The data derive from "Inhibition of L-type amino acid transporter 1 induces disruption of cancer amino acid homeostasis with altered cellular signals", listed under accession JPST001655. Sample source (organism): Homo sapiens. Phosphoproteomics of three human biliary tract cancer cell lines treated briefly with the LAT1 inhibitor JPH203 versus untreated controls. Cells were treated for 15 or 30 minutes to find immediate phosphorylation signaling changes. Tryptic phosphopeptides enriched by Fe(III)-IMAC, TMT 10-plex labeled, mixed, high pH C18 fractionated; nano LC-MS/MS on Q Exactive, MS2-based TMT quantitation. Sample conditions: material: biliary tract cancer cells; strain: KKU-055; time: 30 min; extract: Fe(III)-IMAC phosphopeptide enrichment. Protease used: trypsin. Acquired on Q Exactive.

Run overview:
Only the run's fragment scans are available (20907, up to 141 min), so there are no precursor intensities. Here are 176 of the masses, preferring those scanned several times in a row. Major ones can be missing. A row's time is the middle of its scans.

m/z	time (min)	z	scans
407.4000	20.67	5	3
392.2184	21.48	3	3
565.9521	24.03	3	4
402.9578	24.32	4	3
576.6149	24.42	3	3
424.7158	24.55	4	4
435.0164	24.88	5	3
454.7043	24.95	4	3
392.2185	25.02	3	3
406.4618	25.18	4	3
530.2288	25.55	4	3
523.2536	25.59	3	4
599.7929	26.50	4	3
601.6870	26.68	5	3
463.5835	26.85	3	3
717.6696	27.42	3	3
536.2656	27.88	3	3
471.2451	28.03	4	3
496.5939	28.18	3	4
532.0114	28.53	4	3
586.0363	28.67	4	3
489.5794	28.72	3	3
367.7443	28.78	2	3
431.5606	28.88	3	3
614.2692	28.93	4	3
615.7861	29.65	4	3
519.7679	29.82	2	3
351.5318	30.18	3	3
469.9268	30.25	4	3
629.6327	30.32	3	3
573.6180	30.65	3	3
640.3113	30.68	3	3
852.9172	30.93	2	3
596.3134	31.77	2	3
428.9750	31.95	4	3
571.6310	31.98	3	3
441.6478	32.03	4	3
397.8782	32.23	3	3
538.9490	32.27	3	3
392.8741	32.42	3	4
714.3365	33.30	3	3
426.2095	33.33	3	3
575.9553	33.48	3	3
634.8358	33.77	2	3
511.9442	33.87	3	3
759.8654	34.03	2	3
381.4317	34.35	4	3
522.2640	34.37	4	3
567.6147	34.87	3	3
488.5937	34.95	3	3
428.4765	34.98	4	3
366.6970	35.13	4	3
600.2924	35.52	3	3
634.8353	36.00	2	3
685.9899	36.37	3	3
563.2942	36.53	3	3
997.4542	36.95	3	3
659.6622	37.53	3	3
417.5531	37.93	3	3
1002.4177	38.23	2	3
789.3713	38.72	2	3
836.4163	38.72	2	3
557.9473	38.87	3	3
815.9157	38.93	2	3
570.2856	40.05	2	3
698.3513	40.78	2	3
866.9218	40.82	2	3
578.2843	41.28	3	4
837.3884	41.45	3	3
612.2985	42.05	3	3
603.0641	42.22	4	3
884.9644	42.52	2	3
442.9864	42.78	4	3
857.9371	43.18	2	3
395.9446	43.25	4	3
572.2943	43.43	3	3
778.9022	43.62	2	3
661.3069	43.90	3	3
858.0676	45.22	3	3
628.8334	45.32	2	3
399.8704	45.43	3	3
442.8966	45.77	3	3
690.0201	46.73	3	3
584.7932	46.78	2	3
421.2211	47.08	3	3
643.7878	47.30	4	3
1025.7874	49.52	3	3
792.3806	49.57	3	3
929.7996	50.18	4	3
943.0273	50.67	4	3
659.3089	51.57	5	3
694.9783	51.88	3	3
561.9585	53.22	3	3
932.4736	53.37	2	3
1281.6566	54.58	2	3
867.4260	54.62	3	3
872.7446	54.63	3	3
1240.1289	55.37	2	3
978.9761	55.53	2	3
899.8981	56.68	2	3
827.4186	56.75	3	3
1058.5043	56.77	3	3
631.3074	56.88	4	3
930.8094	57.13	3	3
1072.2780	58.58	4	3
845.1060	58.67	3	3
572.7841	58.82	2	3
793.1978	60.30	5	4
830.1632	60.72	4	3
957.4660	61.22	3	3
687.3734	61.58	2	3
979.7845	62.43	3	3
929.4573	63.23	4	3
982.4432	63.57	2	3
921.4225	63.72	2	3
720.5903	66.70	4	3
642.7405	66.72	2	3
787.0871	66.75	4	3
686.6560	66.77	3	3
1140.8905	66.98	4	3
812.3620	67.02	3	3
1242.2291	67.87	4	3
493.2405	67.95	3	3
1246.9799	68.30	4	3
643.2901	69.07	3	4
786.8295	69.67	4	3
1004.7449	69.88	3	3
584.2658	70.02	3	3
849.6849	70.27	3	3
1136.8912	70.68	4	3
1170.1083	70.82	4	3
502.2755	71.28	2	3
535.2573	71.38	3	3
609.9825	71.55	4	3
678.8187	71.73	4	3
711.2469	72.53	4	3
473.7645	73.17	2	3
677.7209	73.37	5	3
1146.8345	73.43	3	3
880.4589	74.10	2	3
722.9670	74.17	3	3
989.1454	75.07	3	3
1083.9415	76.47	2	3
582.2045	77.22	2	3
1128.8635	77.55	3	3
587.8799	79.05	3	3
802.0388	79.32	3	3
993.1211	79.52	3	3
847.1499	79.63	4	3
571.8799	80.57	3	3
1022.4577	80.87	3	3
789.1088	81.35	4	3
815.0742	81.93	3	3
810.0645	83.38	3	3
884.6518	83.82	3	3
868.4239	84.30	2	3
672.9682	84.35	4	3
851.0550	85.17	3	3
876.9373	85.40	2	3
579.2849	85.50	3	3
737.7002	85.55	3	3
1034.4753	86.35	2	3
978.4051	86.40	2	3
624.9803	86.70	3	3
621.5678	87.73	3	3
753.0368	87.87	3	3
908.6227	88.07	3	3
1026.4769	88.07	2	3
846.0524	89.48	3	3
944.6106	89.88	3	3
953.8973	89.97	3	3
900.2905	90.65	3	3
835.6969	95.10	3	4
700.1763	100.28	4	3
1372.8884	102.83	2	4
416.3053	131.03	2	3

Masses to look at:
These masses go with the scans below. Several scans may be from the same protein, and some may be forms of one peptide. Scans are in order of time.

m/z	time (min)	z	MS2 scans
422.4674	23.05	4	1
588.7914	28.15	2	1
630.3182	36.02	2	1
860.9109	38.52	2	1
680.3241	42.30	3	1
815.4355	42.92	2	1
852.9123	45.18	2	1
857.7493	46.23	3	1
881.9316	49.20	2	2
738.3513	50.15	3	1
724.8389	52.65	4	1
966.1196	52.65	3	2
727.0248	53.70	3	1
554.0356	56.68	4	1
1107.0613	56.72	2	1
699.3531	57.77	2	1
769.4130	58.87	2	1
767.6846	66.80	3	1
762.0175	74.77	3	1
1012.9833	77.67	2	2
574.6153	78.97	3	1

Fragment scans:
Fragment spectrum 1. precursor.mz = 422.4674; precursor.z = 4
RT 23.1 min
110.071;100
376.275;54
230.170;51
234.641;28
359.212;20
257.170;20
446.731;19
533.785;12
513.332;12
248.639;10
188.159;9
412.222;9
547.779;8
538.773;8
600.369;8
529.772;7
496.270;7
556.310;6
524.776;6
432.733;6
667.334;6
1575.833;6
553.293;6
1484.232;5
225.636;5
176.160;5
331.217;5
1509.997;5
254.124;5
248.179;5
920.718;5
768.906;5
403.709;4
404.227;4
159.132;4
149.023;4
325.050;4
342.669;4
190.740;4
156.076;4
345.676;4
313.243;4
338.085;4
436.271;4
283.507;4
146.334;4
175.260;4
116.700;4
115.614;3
What it could be: {"[+229.1629]-EHGNRS[+79.9663]PSHK[+229.1629]": 0.99}
Source protein: Zinc finger and BTB domain-containing protein 38 (ZBTB38, Q8NAP3)
Fragment matches: immonium H at 110.071, y(1) at 376.275, cleaved tag at 230.170, b(1) at 359.212, y(2)^2 at 257.170, b(6)-98^2 at 446.731, y(2) at 513.332, b(2)^2 at 248.639, b(5)^2 at 412.222, b(8)-98^2 at 538.773, y(3) at 600.369, b(2) at 496.270, b(4) at 667.334, b(3) at 553.293, a(1) at 331.217, b(5)-17^2 at 403.709

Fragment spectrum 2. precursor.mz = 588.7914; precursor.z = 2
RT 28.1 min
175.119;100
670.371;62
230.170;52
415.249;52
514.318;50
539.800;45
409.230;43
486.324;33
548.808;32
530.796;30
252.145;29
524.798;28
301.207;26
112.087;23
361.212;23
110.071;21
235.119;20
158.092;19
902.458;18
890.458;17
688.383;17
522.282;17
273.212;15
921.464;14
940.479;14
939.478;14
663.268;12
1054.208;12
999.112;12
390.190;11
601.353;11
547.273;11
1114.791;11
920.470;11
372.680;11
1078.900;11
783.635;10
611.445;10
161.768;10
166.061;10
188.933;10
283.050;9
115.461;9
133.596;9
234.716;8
What it could be: {"[+229.1629]-ANVSS[+79.9663]PHR": 0.99}
Source protein: Proteasome inhibitor PI31 subunit (PSMF1, Q92530)
Fragment matches: y(1) at 175.119, b(5)-98 at 670.371, cleaved tag at 230.170, b(2) at 415.249, b(3) at 514.318, precursor-98^2 at 539.800, y(3) at 409.230, a(3) at 486.324, b(1) at 301.207, immonium R-17 at 112.087, immonium H at 110.071, internal PH at 235.119, y(1)-17 at 158.092, a(1) at 273.212, b(4) at 601.353

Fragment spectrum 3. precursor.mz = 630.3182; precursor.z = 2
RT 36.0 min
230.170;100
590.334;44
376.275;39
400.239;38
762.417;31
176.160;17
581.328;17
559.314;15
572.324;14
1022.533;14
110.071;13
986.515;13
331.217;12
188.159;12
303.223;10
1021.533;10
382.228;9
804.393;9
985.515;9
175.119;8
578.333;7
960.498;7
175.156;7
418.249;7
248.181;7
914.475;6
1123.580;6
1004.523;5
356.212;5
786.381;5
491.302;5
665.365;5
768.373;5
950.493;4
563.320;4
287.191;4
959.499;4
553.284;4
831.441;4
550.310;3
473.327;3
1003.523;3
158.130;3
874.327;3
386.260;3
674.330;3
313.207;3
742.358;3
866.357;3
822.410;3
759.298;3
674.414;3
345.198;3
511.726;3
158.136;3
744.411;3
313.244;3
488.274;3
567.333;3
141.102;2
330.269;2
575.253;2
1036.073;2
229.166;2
What it could be: {"[+229.1629]-TS[+79.9663]PSSDK[+229.1629]": 0.99}
Source protein: Vitamin K-dependent gamma-carboxylase (GGCX, P38435)
Fragment matches: cleaved tag at 230.170, y(1) at 376.275, b(2)-98 at 400.239, y(5) at 762.417, precursor-98^2 at 581.328, b(1) at 331.217, a(1) at 303.223, y(3) at 578.333, b(6)-98 at 786.381, y(2) at 491.302, y(4) at 665.365, y(6)-98 at 831.441, y(5)-18 at 744.411

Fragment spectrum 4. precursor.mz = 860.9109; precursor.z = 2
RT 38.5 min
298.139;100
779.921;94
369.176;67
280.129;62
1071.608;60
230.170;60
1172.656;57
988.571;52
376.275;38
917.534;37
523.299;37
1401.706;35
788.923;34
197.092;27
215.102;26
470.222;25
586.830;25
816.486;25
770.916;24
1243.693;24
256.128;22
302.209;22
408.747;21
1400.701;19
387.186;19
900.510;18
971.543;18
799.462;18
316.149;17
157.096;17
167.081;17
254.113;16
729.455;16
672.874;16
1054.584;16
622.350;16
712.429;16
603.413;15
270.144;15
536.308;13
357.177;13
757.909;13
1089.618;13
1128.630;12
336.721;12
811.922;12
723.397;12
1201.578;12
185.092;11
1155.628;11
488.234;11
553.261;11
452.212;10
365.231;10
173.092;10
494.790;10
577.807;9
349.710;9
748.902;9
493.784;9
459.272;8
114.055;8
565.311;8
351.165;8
What it could be: {"[+42.0106]-ATTATM[+15.9949]ATSGS[+79.9663]ARK[+229.1629]": 0.99}
Source protein: Eukaryotic initiation factor 4A-III (EIF4A3, P38919)
Fragment matches: b(3)-18 at 298.139, b(4)-18 at 369.176, cleaved tag at 230.170, y(8)-98 at 988.571, y(1) at 376.275, y(7)-98 at 917.534, b(2)-18 at 197.092, b(2) at 215.102, b(5)-18 at 470.222, y(6)-98 at 816.486, b(4) at 387.186, b(3) at 316.149, y(5)-98 at 729.455, y(3) at 603.413, precursor-98^2 at 811.922, b(5) at 488.234, y(8)-98^2 at 494.790, y(7)-98^2 at 459.272, b(1) at 114.055

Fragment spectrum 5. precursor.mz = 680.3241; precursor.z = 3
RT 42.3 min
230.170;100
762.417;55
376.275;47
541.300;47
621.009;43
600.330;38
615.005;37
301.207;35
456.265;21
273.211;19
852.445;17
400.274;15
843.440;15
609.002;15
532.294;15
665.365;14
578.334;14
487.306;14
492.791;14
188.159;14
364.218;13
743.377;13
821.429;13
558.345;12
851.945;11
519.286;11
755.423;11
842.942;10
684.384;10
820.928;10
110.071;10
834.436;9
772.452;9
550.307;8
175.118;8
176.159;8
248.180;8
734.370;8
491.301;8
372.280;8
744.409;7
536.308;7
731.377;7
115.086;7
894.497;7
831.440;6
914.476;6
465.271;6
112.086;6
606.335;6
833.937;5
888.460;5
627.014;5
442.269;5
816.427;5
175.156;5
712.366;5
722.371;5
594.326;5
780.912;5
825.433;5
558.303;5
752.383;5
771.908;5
Against scan 3, the neutral mass is about 779.33 Da heavier. Recurring here: scan 3's y(1), y(2), y(3), y(4) and y(5).
What it could be: {"[+229.1629]-AVSAGS[+79.9663]ARTS[+79.9663]PSSDK[+229.1629]": 0.80, "[+229.1629]-AVSAGSART[+79.9663]S[+79.9663]PSSDK[+229.1629]": 0.10, "[+229.1629]-AVSAGS[+79.9663]ART[+79.9663]SPSSDK[+229.1629]": 0.05}
Source protein: Vitamin K-dependent gamma-carboxylase (GGCX, P38435)
Fragment matches, assuming the first: cleaved tag at 230.170, y(5) at 762.417, y(1) at 376.275, b(1) at 301.207, b(8)-98^2 at 456.265, a(1) at 273.211, b(2) at 400.274, y(4) at 665.365, y(3) at 578.334, b(3) at 487.306, b(4) at 558.345, b(7)-98 at 755.423, b(6)-98 at 684.384, y(2) at 491.301, a(2) at 372.280, y(5)-18 at 744.409, y(6)-98 at 831.440, immonium R-17 at 112.086

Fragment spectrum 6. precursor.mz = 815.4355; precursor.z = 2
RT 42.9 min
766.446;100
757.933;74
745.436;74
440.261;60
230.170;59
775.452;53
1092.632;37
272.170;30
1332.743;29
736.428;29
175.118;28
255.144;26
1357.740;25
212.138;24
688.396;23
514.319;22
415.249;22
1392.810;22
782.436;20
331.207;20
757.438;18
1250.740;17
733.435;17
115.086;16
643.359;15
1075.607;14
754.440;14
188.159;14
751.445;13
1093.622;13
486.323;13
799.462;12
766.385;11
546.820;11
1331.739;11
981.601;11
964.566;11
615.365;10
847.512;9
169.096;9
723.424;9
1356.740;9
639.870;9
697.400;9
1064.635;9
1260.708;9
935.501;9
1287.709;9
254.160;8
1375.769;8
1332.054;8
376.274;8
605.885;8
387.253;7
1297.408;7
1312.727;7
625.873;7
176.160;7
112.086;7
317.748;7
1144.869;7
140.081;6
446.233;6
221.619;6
What it could be: {"[+229.1629]-GGAVERPLT[+79.9663]PAPR": 0.99}
Source protein: Trinucleotide repeat-containing gene 18 protein (TNRC18, O15417)
Fragment matches: precursor-98^2 at 766.446, y(4) at 440.261, cleaved tag at 230.170, b(9)-98 at 1092.632, y(2) at 272.170, y(1) at 175.118, y(2)-17 at 255.144, b(4) at 514.319, b(3) at 415.249, b(6)-17 at 782.436, y(7)-98 at 733.435, b(5) at 643.359, a(4) at 486.323, b(6) at 799.462, b(9)-98^2 at 546.820, a(5) at 615.365, b(11)-98 at 1260.708, y(2)-18 at 254.160, a(3) at 387.253, immonium R-17 at 112.086

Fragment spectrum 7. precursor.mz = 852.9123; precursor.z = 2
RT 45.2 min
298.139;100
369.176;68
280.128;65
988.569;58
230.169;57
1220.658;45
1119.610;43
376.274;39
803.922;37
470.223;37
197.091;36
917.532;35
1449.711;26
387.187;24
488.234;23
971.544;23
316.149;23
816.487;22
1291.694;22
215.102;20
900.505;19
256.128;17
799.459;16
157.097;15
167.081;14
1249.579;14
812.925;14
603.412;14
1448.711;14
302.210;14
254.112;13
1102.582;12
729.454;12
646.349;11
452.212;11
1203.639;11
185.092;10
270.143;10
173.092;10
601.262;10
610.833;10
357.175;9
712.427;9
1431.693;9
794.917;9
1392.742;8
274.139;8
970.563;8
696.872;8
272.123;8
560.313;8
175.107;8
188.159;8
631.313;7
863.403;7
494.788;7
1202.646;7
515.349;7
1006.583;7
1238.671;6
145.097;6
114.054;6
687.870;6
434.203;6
Against scan 4, the neutral mass is about 16.00 Da lighter. The peaks in common include that scan's b(1), b(2), b(3), b(4), b(5), y(1) and y(3).
What it could be: {"[+42.0106]-ATTATMATSGS[+79.9663]ARK[+229.1629]": 0.90, "[+42.0106]-ATTATMATS[+79.9663]GSARK[+229.1629]": 0.05}
Source protein: Eukaryotic initiation factor 4A-III (EIF4A3, P38919)
Fragment matches, assuming the first: b(3)-18 at 298.139, b(4)-18 at 369.176, y(8)-98 at 988.569, cleaved tag at 230.169, y(10)-98 at 1220.658, y(9)-98 at 1119.610, y(1) at 376.274, precursor-98^2 at 803.922, b(5)-18 at 470.223, b(2)-18 at 197.091, y(7)-98 at 917.532, b(4) at 387.187, b(5) at 488.234, b(3) at 316.149, y(6)-98 at 816.487, y(11)-98 at 1291.694, b(2) at 215.102, internal TTA-18 at 256.128, y(3) at 603.412, y(5)-98 at 729.454, y(11)-98^2 at 646.349, internal TA at 173.092, b(6)-18 at 601.262, y(10)-98^2 at 610.833, y(12)-98 at 1392.742, internal TTA at 274.139, y(12)-98^2 at 696.872, y(9)-98^2 at 560.313, y(8)-98^2 at 494.788, y(2)-17 at 515.349, internal TA-28 at 145.097, b(1) at 114.054

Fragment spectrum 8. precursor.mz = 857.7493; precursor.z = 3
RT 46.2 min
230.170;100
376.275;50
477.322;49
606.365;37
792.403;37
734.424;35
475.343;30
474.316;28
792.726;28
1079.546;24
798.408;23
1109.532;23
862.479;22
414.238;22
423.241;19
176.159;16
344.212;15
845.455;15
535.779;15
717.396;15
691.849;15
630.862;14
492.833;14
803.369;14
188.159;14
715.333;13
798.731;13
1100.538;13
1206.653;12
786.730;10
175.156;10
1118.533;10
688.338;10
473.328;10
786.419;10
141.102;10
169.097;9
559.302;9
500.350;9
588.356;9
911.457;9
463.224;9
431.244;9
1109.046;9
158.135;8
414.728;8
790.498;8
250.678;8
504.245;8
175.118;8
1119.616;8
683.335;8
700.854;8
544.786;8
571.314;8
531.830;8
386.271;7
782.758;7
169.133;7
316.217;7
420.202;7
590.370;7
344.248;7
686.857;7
What it could be: {"[+229.1629]-RRS[+79.9663]TDSSSVS[+79.9663]GSLQQETK[+229.1629]": 0.20, "[+229.1629]-RRS[+79.9663]TDSSSVSGS[+79.9663]LQQETK[+229.1629]": 0.15, "[+229.1629]-RRSTDSSS[+79.9663]VS[+79.9663]GSLQQETK[+229.1629]": 0.10, "[+229.1629]-RRST[+79.9663]DSSSVS[+79.9663]GSLQQETK[+229.1629]": 0.10}
Source protein: Caspase activity and apoptosis inhibitor 1 (CAAP1, Q9H8G2), if the peptide is right
Fragment matches, assuming the first: cleaved tag at 230.170, y(1) at 376.275, y(2) at 477.322, y(3) at 606.365, b(4)-18 at 792.403, y(4) at 734.424, y(5) at 862.479, b(5)-98^2 at 414.238, y(5)-17 at 845.455, y(4)-17 at 717.396, y(3)-18 at 588.356, b(5)^2 at 463.224, y(8) at 1119.616, b(8)-98^2 at 544.786, b(1) at 386.271

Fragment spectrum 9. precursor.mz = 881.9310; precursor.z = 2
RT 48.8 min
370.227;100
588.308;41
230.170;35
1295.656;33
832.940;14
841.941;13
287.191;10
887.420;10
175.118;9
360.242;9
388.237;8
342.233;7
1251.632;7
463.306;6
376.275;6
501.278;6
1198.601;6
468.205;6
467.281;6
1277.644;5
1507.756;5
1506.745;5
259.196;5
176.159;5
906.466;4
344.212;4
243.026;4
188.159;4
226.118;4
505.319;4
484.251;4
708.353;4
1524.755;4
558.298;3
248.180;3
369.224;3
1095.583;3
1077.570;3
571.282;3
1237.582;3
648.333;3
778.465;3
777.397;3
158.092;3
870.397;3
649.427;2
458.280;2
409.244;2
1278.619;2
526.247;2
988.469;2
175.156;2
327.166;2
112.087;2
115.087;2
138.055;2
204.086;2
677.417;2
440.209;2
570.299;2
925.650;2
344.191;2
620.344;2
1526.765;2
What it could be: {"[+229.1629]-GT[+79.9663]PPLTPSDSPQTR": 0.99}
Source protein: Zinc finger CCHC domain-containing protein 8 (ZCCHC8, Q6NZY4)
Fragment matches: b(2)-98 at 370.227, y(5) at 588.308, cleaved tag at 230.170, y(12) at 1295.656, precursor-98^2 at 832.940, b(1) at 287.191, y(8) at 887.420, y(1) at 175.118, y(4) at 501.278, y(11) at 1198.601, b(2) at 468.205, b(3)-98 at 467.281, y(12)-18 at 1277.644, a(1) at 259.196, internal PQ at 226.118, y(4)-17 at 484.251, b(9)-98 at 1077.570, y(5)-17 at 571.282, y(12)^2 at 648.333, b(6)-98 at 778.465, y(1)-17 at 158.092, y(8)-17 at 870.397, internal PPLT at 409.244, y(12)-17 at 1278.619, y(9) at 988.469, internal PQT at 327.166, immonium R-17 at 112.087, b(5)-98 at 677.417, a(2) at 440.209, y(5)-18 at 570.299

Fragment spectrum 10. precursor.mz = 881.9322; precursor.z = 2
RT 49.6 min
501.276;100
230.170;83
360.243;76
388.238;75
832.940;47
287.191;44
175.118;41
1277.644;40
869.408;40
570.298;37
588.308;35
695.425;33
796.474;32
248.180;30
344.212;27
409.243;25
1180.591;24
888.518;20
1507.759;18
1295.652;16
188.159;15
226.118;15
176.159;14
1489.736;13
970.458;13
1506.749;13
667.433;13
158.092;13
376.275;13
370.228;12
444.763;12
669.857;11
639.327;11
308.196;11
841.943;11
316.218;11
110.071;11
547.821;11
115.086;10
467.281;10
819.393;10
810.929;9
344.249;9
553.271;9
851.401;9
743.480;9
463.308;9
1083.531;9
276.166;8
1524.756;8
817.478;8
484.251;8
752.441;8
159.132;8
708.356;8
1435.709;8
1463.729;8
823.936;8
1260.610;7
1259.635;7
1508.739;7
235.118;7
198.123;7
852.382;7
Same precursor as scan 9. A modification may sit on another residue here, which would move the fragments between the two sites. The peaks in common include that scan's b(1), y(1) and y(4).
What it could be: {"[+229.1629]-GTPPLTPSDS[+79.9663]PQTR": 0.60, "[+229.1629]-GTPPLTPS[+79.9663]DSPQTR": 0.40}
Source protein: Zinc finger CCHC domain-containing protein 8 (ZCCHC8, Q6NZY4)
Fragment matches, assuming the first: y(4) at 501.276, cleaved tag at 230.170, a(2) at 360.243, b(2) at 388.238, precursor-98^2 at 832.940, b(1) at 287.191, y(1) at 175.118, y(12)-98 at 1277.644, y(8)-98 at 869.408, y(5)-98 at 570.298, b(5) at 695.425, b(6) at 796.474, internal TPPL at 409.243, y(11)-98 at 1180.591, internal PQ at 226.118, y(9)-98 at 970.458, a(5) at 667.433, y(1)-17 at 158.092, b(2)-18 at 370.228, y(12)-98^2 at 639.327, internal PPL at 308.196, b(3)-18 at 467.281, y(10)-98 at 1083.531, y(2) at 276.166, y(4)-17 at 484.251, internal PQ-28 at 198.123

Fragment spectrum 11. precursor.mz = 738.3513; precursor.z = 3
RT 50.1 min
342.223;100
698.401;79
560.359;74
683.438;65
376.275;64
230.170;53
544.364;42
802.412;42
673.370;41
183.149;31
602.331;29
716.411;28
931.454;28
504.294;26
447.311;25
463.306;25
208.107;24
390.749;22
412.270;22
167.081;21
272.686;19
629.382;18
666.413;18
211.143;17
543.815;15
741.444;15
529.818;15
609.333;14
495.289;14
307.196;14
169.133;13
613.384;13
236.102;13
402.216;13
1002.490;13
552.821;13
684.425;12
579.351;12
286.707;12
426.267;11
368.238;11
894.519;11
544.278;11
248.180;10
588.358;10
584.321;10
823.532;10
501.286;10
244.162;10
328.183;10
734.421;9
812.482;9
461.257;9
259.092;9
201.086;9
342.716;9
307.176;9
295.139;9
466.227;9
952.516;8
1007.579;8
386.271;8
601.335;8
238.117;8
What it could be: {"[+229.1629]-RTLT[+79.9663]PASS[+79.9663]PVSS[+79.9663]PSK[+229.1629]": 0.45, "[+229.1629]-RTLT[+79.9663]PAS[+79.9663]SPVSS[+79.9663]PSK[+229.1629]": 0.10, "[+229.1629]-RTLT[+79.9663]PAS[+79.9663]S[+79.9663]PVSSPSK[+229.1629]": 0.10}
Source protein: Fizzy-related protein homolog (FZR1, Q9UM11), if the peptide is right
Fragment matches, assuming the first: b(4)-98^2 at 342.223, y(3) at 560.359, b(4)-98 at 683.438, y(1) at 376.275, cleaved tag at 230.170, y(5)-98 at 716.411, y(2) at 463.306, b(5)-98^2 at 390.749, y(4)-98 at 629.382, b(6)-98^2 at 426.267, b(2)^2 at 244.162, b(1) at 386.271

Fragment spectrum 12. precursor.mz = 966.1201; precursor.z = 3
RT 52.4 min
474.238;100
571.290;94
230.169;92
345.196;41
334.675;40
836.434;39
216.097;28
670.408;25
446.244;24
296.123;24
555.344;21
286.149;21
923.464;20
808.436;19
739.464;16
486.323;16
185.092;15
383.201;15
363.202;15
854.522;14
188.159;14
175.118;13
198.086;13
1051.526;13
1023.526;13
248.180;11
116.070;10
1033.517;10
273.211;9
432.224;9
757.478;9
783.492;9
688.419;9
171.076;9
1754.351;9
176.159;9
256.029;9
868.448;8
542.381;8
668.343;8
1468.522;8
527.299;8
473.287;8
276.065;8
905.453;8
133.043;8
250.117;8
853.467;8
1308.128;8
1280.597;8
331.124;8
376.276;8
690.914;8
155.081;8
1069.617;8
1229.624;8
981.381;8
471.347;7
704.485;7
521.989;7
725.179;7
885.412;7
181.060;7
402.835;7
What it could be: {"[+229.1629]-DEPPPASQSTSQDC[+57.0215]SQALK[+229.1629]QS[+79.9663]P": 0.99}
Source protein: Transport and Golgi organization protein 1 homolog (MIA3, Q5JRA6)
Fragment matches: b(2) at 474.238, b(3) at 571.290, cleaved tag at 230.169, b(1) at 345.196, b(6) at 836.434, internal SQ at 216.097, y(4)-98 at 670.408, a(2) at 446.244, b(7) at 923.464, a(6) at 808.436, internal K[+229.1629]Q at 486.323, y(2)-98 at 185.092, internal PPPA at 363.202, y(6)-98 at 854.522, internal SQ-18 at 198.086, b(8) at 1051.526, a(8) at 1023.526, y(1) at 116.070, b(8)-18 at 1033.517, y(5)-98 at 783.492, internal ALK[+229.1629] at 542.381, b(4) at 668.343, internal DC[+57.0215] at 276.065, b(7)-18 at 905.453, immonium C(cam) at 133.043, internal SQD at 331.124, y(8)-98 at 1069.617, internal LK[+229.1629] at 471.347

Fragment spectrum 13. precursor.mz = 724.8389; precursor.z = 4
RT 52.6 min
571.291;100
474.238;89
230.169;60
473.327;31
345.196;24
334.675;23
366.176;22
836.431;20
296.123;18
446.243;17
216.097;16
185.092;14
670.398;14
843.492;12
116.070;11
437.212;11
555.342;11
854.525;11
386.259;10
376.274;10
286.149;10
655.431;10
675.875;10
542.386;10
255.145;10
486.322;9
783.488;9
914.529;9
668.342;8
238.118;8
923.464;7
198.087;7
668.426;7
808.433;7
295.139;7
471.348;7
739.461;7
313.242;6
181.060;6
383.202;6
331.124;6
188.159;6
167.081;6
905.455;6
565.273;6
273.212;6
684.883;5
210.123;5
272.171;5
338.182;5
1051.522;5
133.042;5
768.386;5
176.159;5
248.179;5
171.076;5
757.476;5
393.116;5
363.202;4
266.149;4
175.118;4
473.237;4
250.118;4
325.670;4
Same neutral mass as scan 12, in a different charge state and at about the same time. Recurring here: scan 12's b(1), b(2), b(3), b(4), b(6), b(7), b(8) and y(1).
What it could be: {"[+229.1629]-DEPPPASQSTSQDC[+57.0215]SQALK[+229.1629]QS[+79.9663]P": 0.99}
Source protein: Transport and Golgi organization protein 1 homolog (MIA3, Q5JRA6)
Fragment matches: b(3) at 571.291, b(2) at 474.238, cleaved tag at 230.169, b(1) at 345.196, b(6) at 836.431, a(2) at 446.243, internal SQ at 216.097, y(2)-98 at 185.092, y(1) at 116.070, y(6)-98 at 854.525, internal ALK[+229.1629] at 542.386, internal K[+229.1629]Q at 486.322, y(5)-98 at 783.488, b(4) at 668.342, b(7) at 923.464, internal SQ-18 at 198.087, a(6) at 808.433, internal LK[+229.1629] at 471.348, internal SQD at 331.124, b(7)-18 at 905.455, b(8) at 1051.522, immonium C(cam) at 133.042, y(4) at 768.386, y(3)-18 at 393.116, internal PPPA at 363.202, internal PPA at 266.149

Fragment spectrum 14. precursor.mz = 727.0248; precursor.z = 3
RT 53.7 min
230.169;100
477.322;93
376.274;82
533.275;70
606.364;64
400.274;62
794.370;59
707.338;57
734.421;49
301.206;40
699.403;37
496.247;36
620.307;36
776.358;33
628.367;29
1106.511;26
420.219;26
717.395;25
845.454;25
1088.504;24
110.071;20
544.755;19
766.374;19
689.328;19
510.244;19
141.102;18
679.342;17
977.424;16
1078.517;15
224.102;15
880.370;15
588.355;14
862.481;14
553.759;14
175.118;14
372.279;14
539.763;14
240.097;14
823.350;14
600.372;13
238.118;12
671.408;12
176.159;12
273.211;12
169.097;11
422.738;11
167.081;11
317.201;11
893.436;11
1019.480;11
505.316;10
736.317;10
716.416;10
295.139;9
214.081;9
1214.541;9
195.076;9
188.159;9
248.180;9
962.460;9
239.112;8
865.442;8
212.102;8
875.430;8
What it could be: {"[+229.1629]-STDSSSVS[+79.9663]GSLQQETK[+229.1629]": 0.95}
Source protein: Caspase activity and apoptosis inhibitor 1 (CAAP1, Q9H8G2)
Fragment matches: cleaved tag at 230.169, y(2) at 477.322, y(1) at 376.274, b(3) at 533.275, y(3) at 606.364, b(6) at 794.370, b(5) at 707.338, y(4) at 734.421, b(4) at 620.307, b(6)-18 at 776.358, b(10)-98 at 1106.511, y(4)-17 at 717.395, y(5)-17 at 845.454, a(6) at 766.374, b(5)-18 at 689.328, a(5) at 679.342, y(3)-18 at 588.355, y(5) at 862.481, y(5)-18^2 at 422.738, b(1) at 317.201, b(7) at 893.436, b(9)-98 at 1019.480, y(4)-18 at 716.416, b(8)-98 at 962.460, a(7) at 865.442, b(7)-18 at 875.430

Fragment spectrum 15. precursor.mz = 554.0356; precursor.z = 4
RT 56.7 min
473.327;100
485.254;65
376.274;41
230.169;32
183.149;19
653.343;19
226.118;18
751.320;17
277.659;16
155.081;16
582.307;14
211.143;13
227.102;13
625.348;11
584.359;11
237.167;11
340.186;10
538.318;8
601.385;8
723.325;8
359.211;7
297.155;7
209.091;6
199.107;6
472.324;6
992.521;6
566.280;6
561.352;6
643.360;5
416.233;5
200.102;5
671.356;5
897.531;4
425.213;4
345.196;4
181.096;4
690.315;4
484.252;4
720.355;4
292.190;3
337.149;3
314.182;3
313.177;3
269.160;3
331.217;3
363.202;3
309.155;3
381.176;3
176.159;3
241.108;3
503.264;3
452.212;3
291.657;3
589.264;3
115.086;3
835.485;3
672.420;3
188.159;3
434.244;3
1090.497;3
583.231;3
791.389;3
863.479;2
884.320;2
What it could be: {"[+229.1629]-EGS[+79.9663]PAPLEPEPGAAQPK[+229.1629]": 0.99}
Source protein: Forkhead box protein K2 (FOXK2, Q01167)
Fragment matches: y(2) at 473.327, b(3)-98 at 485.254, y(1) at 376.274, cleaved tag at 230.169, internal PL-28 at 183.149, b(5)-98 at 653.343, internal QP at 226.118, b(5) at 751.320, internal PG at 155.081, b(4)-98 at 582.307, internal PL at 211.143, internal EP at 227.102, y(3)-17 at 584.359, y(2)^2 at 237.167, internal PLE at 340.186, y(3) at 601.385, a(5) at 723.325, b(1) at 359.211, internal AQP at 297.155, internal EP-18 at 209.091, internal EP-28 at 199.107, b(8)-98 at 992.521, internal PLEPE at 566.280, b(2) at 416.233, internal AQ at 200.102, y(7) at 897.531, internal PGAAQ at 425.213, a(1) at 331.217, internal PEPG at 381.176, internal PEPGA at 452.212, y(4) at 672.420, b(8) at 1090.497, b(3) at 583.231, b(7)-98 at 863.479

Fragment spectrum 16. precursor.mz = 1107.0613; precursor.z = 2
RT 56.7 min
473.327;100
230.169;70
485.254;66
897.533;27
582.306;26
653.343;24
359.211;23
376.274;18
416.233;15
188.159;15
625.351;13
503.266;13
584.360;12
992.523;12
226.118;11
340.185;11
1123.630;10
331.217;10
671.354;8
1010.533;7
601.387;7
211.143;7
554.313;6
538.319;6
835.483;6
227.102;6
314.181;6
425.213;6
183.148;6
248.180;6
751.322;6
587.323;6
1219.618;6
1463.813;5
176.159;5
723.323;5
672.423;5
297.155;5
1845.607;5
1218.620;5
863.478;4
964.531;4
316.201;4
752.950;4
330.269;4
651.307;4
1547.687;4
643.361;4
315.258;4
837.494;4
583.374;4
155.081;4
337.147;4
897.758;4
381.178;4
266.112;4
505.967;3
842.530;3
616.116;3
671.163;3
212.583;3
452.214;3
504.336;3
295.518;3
Same neutral mass as scan 15, in a different charge state and at about the same time. The peaks in common include scan 15's b(1), b(2), b(5), y(1), y(2), y(3), y(4) and y(7).
What it could be: {"[+229.1629]-EGS[+79.9663]PAPLEPEPGAAQPK[+229.1629]": 0.99}
Source protein: Forkhead box protein K2 (FOXK2, Q01167)
Fragment matches: y(2) at 473.327, cleaved tag at 230.169, b(3)-98 at 485.254, y(7) at 897.533, b(4)-98 at 582.306, b(5)-98 at 653.343, b(1) at 359.211, y(1) at 376.274, b(2) at 416.233, y(3)-17 at 584.360, b(8)-98 at 992.523, internal QP at 226.118, internal PLE at 340.185, y(9) at 1123.630, a(1) at 331.217, y(3) at 601.387, internal PL at 211.143, internal EP at 227.102, internal PGAAQ at 425.213, internal PL-28 at 183.148, b(5) at 751.322, b(10)-98 isotope at 1219.618, a(5) at 723.323, y(4) at 672.423, internal AQP at 297.155, b(10)-98 at 1218.620, b(7)-98 at 863.478, y(3)-18 at 583.374, internal PG at 155.081, internal PEPG at 381.178, internal PEPGA at 452.214

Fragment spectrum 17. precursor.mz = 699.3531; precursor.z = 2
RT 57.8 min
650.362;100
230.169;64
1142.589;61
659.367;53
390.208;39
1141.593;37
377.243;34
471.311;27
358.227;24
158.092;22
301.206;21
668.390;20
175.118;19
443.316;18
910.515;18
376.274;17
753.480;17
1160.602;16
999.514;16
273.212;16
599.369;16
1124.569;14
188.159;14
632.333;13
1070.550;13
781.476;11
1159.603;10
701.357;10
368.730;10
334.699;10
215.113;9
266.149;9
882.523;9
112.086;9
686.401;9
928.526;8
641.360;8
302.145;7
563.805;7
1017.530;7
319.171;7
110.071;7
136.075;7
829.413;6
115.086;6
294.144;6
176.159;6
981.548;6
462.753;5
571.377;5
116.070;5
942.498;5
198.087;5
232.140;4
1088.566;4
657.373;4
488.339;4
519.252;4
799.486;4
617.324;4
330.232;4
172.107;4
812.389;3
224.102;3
What it could be: {"[+229.1629]-AGLQS[+79.9663]LEASGR": 0.99}
Source protein: Target of Myb1 membrane trafficking protein (TOM1, O60784)
Fragment matches: precursor-98^2 at 650.362, cleaved tag at 230.169, y(4) at 390.208, b(3) at 471.311, b(2) at 358.227, y(1)-17 at 158.092, b(1) at 301.206, b(5)-98 at 668.390, y(1) at 175.118, a(3) at 443.316, b(7)-98 at 910.515, y(10)-98 at 999.514, a(1) at 273.212, b(4) at 599.369, y(6) at 632.333, b(6)-98 at 781.476, y(7)-98 at 701.357, y(2)-17 at 215.113, immonium R-17 at 112.086, y(3)-17 at 302.145, y(3) at 319.171, y(8)-98 at 829.413, b(8)-98 at 981.548, a(4) at 571.377, y(9)-98 at 942.498, y(2) at 232.140, y(5) at 519.252, a(2) at 330.232

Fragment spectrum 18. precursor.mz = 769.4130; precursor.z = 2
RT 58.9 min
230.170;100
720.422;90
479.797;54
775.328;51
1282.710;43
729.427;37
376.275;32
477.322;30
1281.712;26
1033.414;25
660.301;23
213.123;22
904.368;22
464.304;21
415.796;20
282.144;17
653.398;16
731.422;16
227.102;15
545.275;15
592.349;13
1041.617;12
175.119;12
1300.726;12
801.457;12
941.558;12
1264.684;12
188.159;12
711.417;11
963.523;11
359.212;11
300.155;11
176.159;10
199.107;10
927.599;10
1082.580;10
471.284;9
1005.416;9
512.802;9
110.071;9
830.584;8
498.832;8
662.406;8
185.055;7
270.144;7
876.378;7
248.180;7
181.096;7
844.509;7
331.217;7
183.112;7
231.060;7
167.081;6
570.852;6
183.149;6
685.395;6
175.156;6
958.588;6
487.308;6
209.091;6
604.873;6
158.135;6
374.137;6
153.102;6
What it could be: {"[+42.0106]-AVSVT[+79.9663]PIRDTK[+229.1629]": 0.99}
Source protein: Muscleblind-like protein 1 (MBNL1, Q9NR56)
Fragment matches: cleaved tag at 230.170, precursor-98^2 at 720.422, y(6)^2 at 479.797, y(1) at 376.275, y(2) at 477.322, b(2) at 213.123, b(3)-18 at 282.144, y(4)-17 at 731.422, y(3) at 592.349, y(7)-98 at 1041.617, y(6)-17 at 941.558, b(9)-98 at 963.523, b(3) at 300.155, y(6)-17^2 at 471.284, y(5)-17 at 844.509, y(8)-98^2 at 570.852, y(6) at 958.588

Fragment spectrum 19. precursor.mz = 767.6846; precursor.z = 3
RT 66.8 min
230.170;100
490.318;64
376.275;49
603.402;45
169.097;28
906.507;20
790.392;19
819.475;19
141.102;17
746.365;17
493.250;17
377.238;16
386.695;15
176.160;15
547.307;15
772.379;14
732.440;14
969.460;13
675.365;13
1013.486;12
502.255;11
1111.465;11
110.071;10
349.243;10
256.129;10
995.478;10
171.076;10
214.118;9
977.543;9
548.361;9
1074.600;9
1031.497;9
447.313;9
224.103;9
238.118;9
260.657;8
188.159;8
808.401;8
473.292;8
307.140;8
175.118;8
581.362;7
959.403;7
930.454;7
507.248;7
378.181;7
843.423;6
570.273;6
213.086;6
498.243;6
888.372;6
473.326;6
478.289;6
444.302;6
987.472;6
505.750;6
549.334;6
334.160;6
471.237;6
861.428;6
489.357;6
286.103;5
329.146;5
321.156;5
What it could be: {"[+229.1629]-FTS[+79.9663]QDAST[+79.9663]PASSELNK[+229.1629]": 0.70, "[+229.1629]-FTS[+79.9663]QDAS[+79.9663]TPASSELNK[+229.1629]": 0.25}
Source protein: Claspin (CLSPN, Q9HAW4)
Fragment matches, assuming the first: cleaved tag at 230.170, y(2) at 490.318, y(1) at 376.275, y(3) at 603.402, y(6) at 906.507, b(5)-98 at 790.392, y(5) at 819.475, b(1) at 377.238, b(3)-98 at 547.307, y(4) at 732.440, b(4)-98 at 675.365, a(1) at 349.243, internal PAS at 256.129, y(7) at 977.543, y(8) at 1074.600, internal PAS-18 at 238.118, y(2)-17 at 473.292, b(6) at 959.403, b(5) at 888.372, b(2) at 478.289, b(6)-98 at 861.428

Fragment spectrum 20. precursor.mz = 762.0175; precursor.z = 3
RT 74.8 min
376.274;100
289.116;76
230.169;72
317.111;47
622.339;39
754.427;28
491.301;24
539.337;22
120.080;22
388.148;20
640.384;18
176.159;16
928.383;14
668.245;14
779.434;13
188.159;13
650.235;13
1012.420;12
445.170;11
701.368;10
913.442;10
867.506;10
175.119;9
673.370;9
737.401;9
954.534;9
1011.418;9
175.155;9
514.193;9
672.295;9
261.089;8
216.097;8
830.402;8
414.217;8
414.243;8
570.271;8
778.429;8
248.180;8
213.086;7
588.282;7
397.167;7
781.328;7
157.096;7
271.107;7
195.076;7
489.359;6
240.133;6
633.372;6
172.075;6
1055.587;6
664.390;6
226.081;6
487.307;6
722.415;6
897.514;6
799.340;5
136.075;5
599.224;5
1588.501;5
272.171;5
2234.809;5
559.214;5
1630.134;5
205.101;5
What it could be: {"[+229.1629]-S[+79.9663]DSSLETMENTGVMDK[+229.1629] picked at isotope +2": 0.55, "[+229.1629]-S[+79.9663]DSSLETMEN[+0.9840]TGVMDK[+229.1629] picked at isotope +1": 0.35}
Source protein: Phosphatidylinositide phosphatase SAC2 (INPP5F, Q9Y2H2)
Fragment matches, assuming the first: y(1) at 376.274, cleaved tag at 230.169, y(3) at 622.339, y(2) at 491.301, b(6) at 928.383, b(4)-18 at 668.245, y(5) isotope at 779.434, b(7)-18 isotope at 1012.420, b(5)-98 at 701.368, b(7)-18 at 1011.418, b(6)-98 at 830.402, b(2)-98 at 414.217, y(5) at 778.429, b(4)-98 at 588.282, b(1) at 397.167, b(5)-18 at 781.328, b(5) at 799.340, b(3) at 599.224

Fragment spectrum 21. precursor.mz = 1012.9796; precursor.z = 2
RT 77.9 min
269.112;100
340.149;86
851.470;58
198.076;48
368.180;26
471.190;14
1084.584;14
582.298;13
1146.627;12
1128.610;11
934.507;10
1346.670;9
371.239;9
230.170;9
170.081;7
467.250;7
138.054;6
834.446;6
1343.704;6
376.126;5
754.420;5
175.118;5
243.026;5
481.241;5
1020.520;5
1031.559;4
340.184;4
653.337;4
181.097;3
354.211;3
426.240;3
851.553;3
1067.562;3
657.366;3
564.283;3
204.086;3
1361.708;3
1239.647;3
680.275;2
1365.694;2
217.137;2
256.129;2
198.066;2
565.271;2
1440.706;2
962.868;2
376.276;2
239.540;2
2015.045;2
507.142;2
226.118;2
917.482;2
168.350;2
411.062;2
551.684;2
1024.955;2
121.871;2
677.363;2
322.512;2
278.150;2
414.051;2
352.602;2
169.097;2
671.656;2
What it could be: no peptide assigned

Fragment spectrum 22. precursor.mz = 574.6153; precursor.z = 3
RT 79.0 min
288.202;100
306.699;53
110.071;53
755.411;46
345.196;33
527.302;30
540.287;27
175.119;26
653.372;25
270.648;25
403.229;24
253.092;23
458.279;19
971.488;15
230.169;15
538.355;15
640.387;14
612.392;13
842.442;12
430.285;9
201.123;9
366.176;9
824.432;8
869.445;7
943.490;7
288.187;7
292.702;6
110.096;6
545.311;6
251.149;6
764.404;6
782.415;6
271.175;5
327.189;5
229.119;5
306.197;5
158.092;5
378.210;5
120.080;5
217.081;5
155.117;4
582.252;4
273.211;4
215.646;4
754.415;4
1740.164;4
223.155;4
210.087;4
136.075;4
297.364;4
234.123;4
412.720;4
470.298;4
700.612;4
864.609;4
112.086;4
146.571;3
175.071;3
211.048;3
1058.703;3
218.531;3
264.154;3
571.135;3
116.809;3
What it could be: {"[+229.1629]-DIS[+79.9663]LDSELHDLR": 0.99}
Source protein: Thyroid receptor-interacting protein 11 (TRIP11, Q15643)
Fragment matches: y(2) at 288.202, immonium H at 110.071, b(5)-98 at 755.411, b(1) at 345.196, b(3)-98 at 527.302, y(4) at 540.287, y(1) at 175.119, y(5) at 653.372, y(4)^2 at 270.648, y(3) at 403.229, internal HD at 253.092, b(2) at 458.279, b(7)-98 at 971.488, cleaved tag at 230.169, b(4)-98 at 640.387, b(6)-98 at 842.442, a(2) at 430.285, internal LD-28 at 201.123, internal LHD at 366.176, y(7) at 869.445, internal LH at 251.149, y(6)-18 at 764.404, y(6) at 782.415, y(2)-17 at 271.175, y(5)^2 at 327.189, internal LD at 229.119, y(1)-17 at 158.092, internal SE at 217.081, internal LH-28 at 223.155, immonium R-17 at 112.086

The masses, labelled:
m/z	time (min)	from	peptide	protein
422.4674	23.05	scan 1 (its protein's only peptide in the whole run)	[+229.1629]-EHGNRS[+79.9663]PSHK[+229.1629]	ZBTB38 (rests on one peptide)
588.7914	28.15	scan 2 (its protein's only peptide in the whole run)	[+229.1629]-ANVSS[+79.9663]PHR	PSMF1 (rests on one peptide)
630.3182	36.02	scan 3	[+229.1629]-TS[+79.9663]PSSDK[+229.1629]	GGCX
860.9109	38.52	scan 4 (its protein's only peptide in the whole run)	[+42.0106]-ATTATM[+15.9949]ATSGS[+79.9663]ARK[+229.1629]	EIF4A3 (rests on one peptide)
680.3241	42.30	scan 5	[+229.1629]-AVSAGS[+79.9663]ARTS[+79.9663]PSSDK[+229.1629] (site uncertain)	GGCX
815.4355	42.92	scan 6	[+229.1629]-GGAVERPLT[+79.9663]PAPR	TNRC18
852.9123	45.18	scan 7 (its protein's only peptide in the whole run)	[+42.0106]-ATTATMATSGS[+79.9663]ARK[+229.1629] (site uncertain)	EIF4A3 (rests on one peptide)
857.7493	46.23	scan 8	[+229.1629]-RRS[+79.9663]TDSSSVS[+79.9663]GSLQQETK[+229.1629] (only a guess)	CAAP1, if the peptide is right
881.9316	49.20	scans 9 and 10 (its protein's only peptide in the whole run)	[+229.1629]-GT[+79.9663]PPLTPSDSPQTR	ZCCHC8 (rests on one peptide)
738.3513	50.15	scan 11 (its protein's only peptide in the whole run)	[+229.1629]-RTLT[+79.9663]PASS[+79.9663]PVSS[+79.9663]PSK[+229.1629] (only a guess)	FZR1, if the peptide is right (rests on one peptide)
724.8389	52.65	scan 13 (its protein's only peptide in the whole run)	[+229.1629]-DEPPPASQSTSQDC[+57.0215]SQALK[+229.1629]QS[+79.9663]P	MIA3 (rests on one peptide)
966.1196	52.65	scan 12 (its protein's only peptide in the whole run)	[+229.1629]-DEPPPASQSTSQDC[+57.0215]SQALK[+229.1629]QS[+79.9663]P	MIA3 (rests on one peptide)
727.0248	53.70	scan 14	[+229.1629]-STDSSSVS[+79.9663]GSLQQETK[+229.1629]	CAAP1
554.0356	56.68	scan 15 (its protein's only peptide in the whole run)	[+229.1629]-EGS[+79.9663]PAPLEPEPGAAQPK[+229.1629]	FOXK2 (rests on one peptide)
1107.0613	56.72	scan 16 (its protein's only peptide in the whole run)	[+229.1629]-EGS[+79.9663]PAPLEPEPGAAQPK[+229.1629]	FOXK2 (rests on one peptide)
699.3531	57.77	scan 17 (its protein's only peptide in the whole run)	[+229.1629]-AGLQS[+79.9663]LEASGR	TOM1 (rests on one peptide)
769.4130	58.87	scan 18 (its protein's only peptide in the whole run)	[+42.0106]-AVSVT[+79.9663]PIRDTK[+229.1629]	MBNL1 (rests on one peptide)
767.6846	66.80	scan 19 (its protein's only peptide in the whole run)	[+229.1629]-FTS[+79.9663]QDAST[+79.9663]PASSELNK[+229.1629] (site uncertain)	CLSPN (rests on one peptide)
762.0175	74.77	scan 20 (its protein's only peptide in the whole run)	[+229.1629]-S[+79.9663]DSSLETMENTGVMDK[+229.1629] picked at isotope +2 (uncertain)	INPP5F (rests on one peptide)
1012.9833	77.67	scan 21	not assigned	-
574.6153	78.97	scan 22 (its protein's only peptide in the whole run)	[+229.1629]-DIS[+79.9663]LDSELHDLR	TRIP11 (rests on one peptide)

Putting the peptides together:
- Scans 3 and 5: 2 peptides of Vitamin K-dependent gamma-carboxylase (GGCX, P38435). These scans cover residues 2-16 of its 758 residues.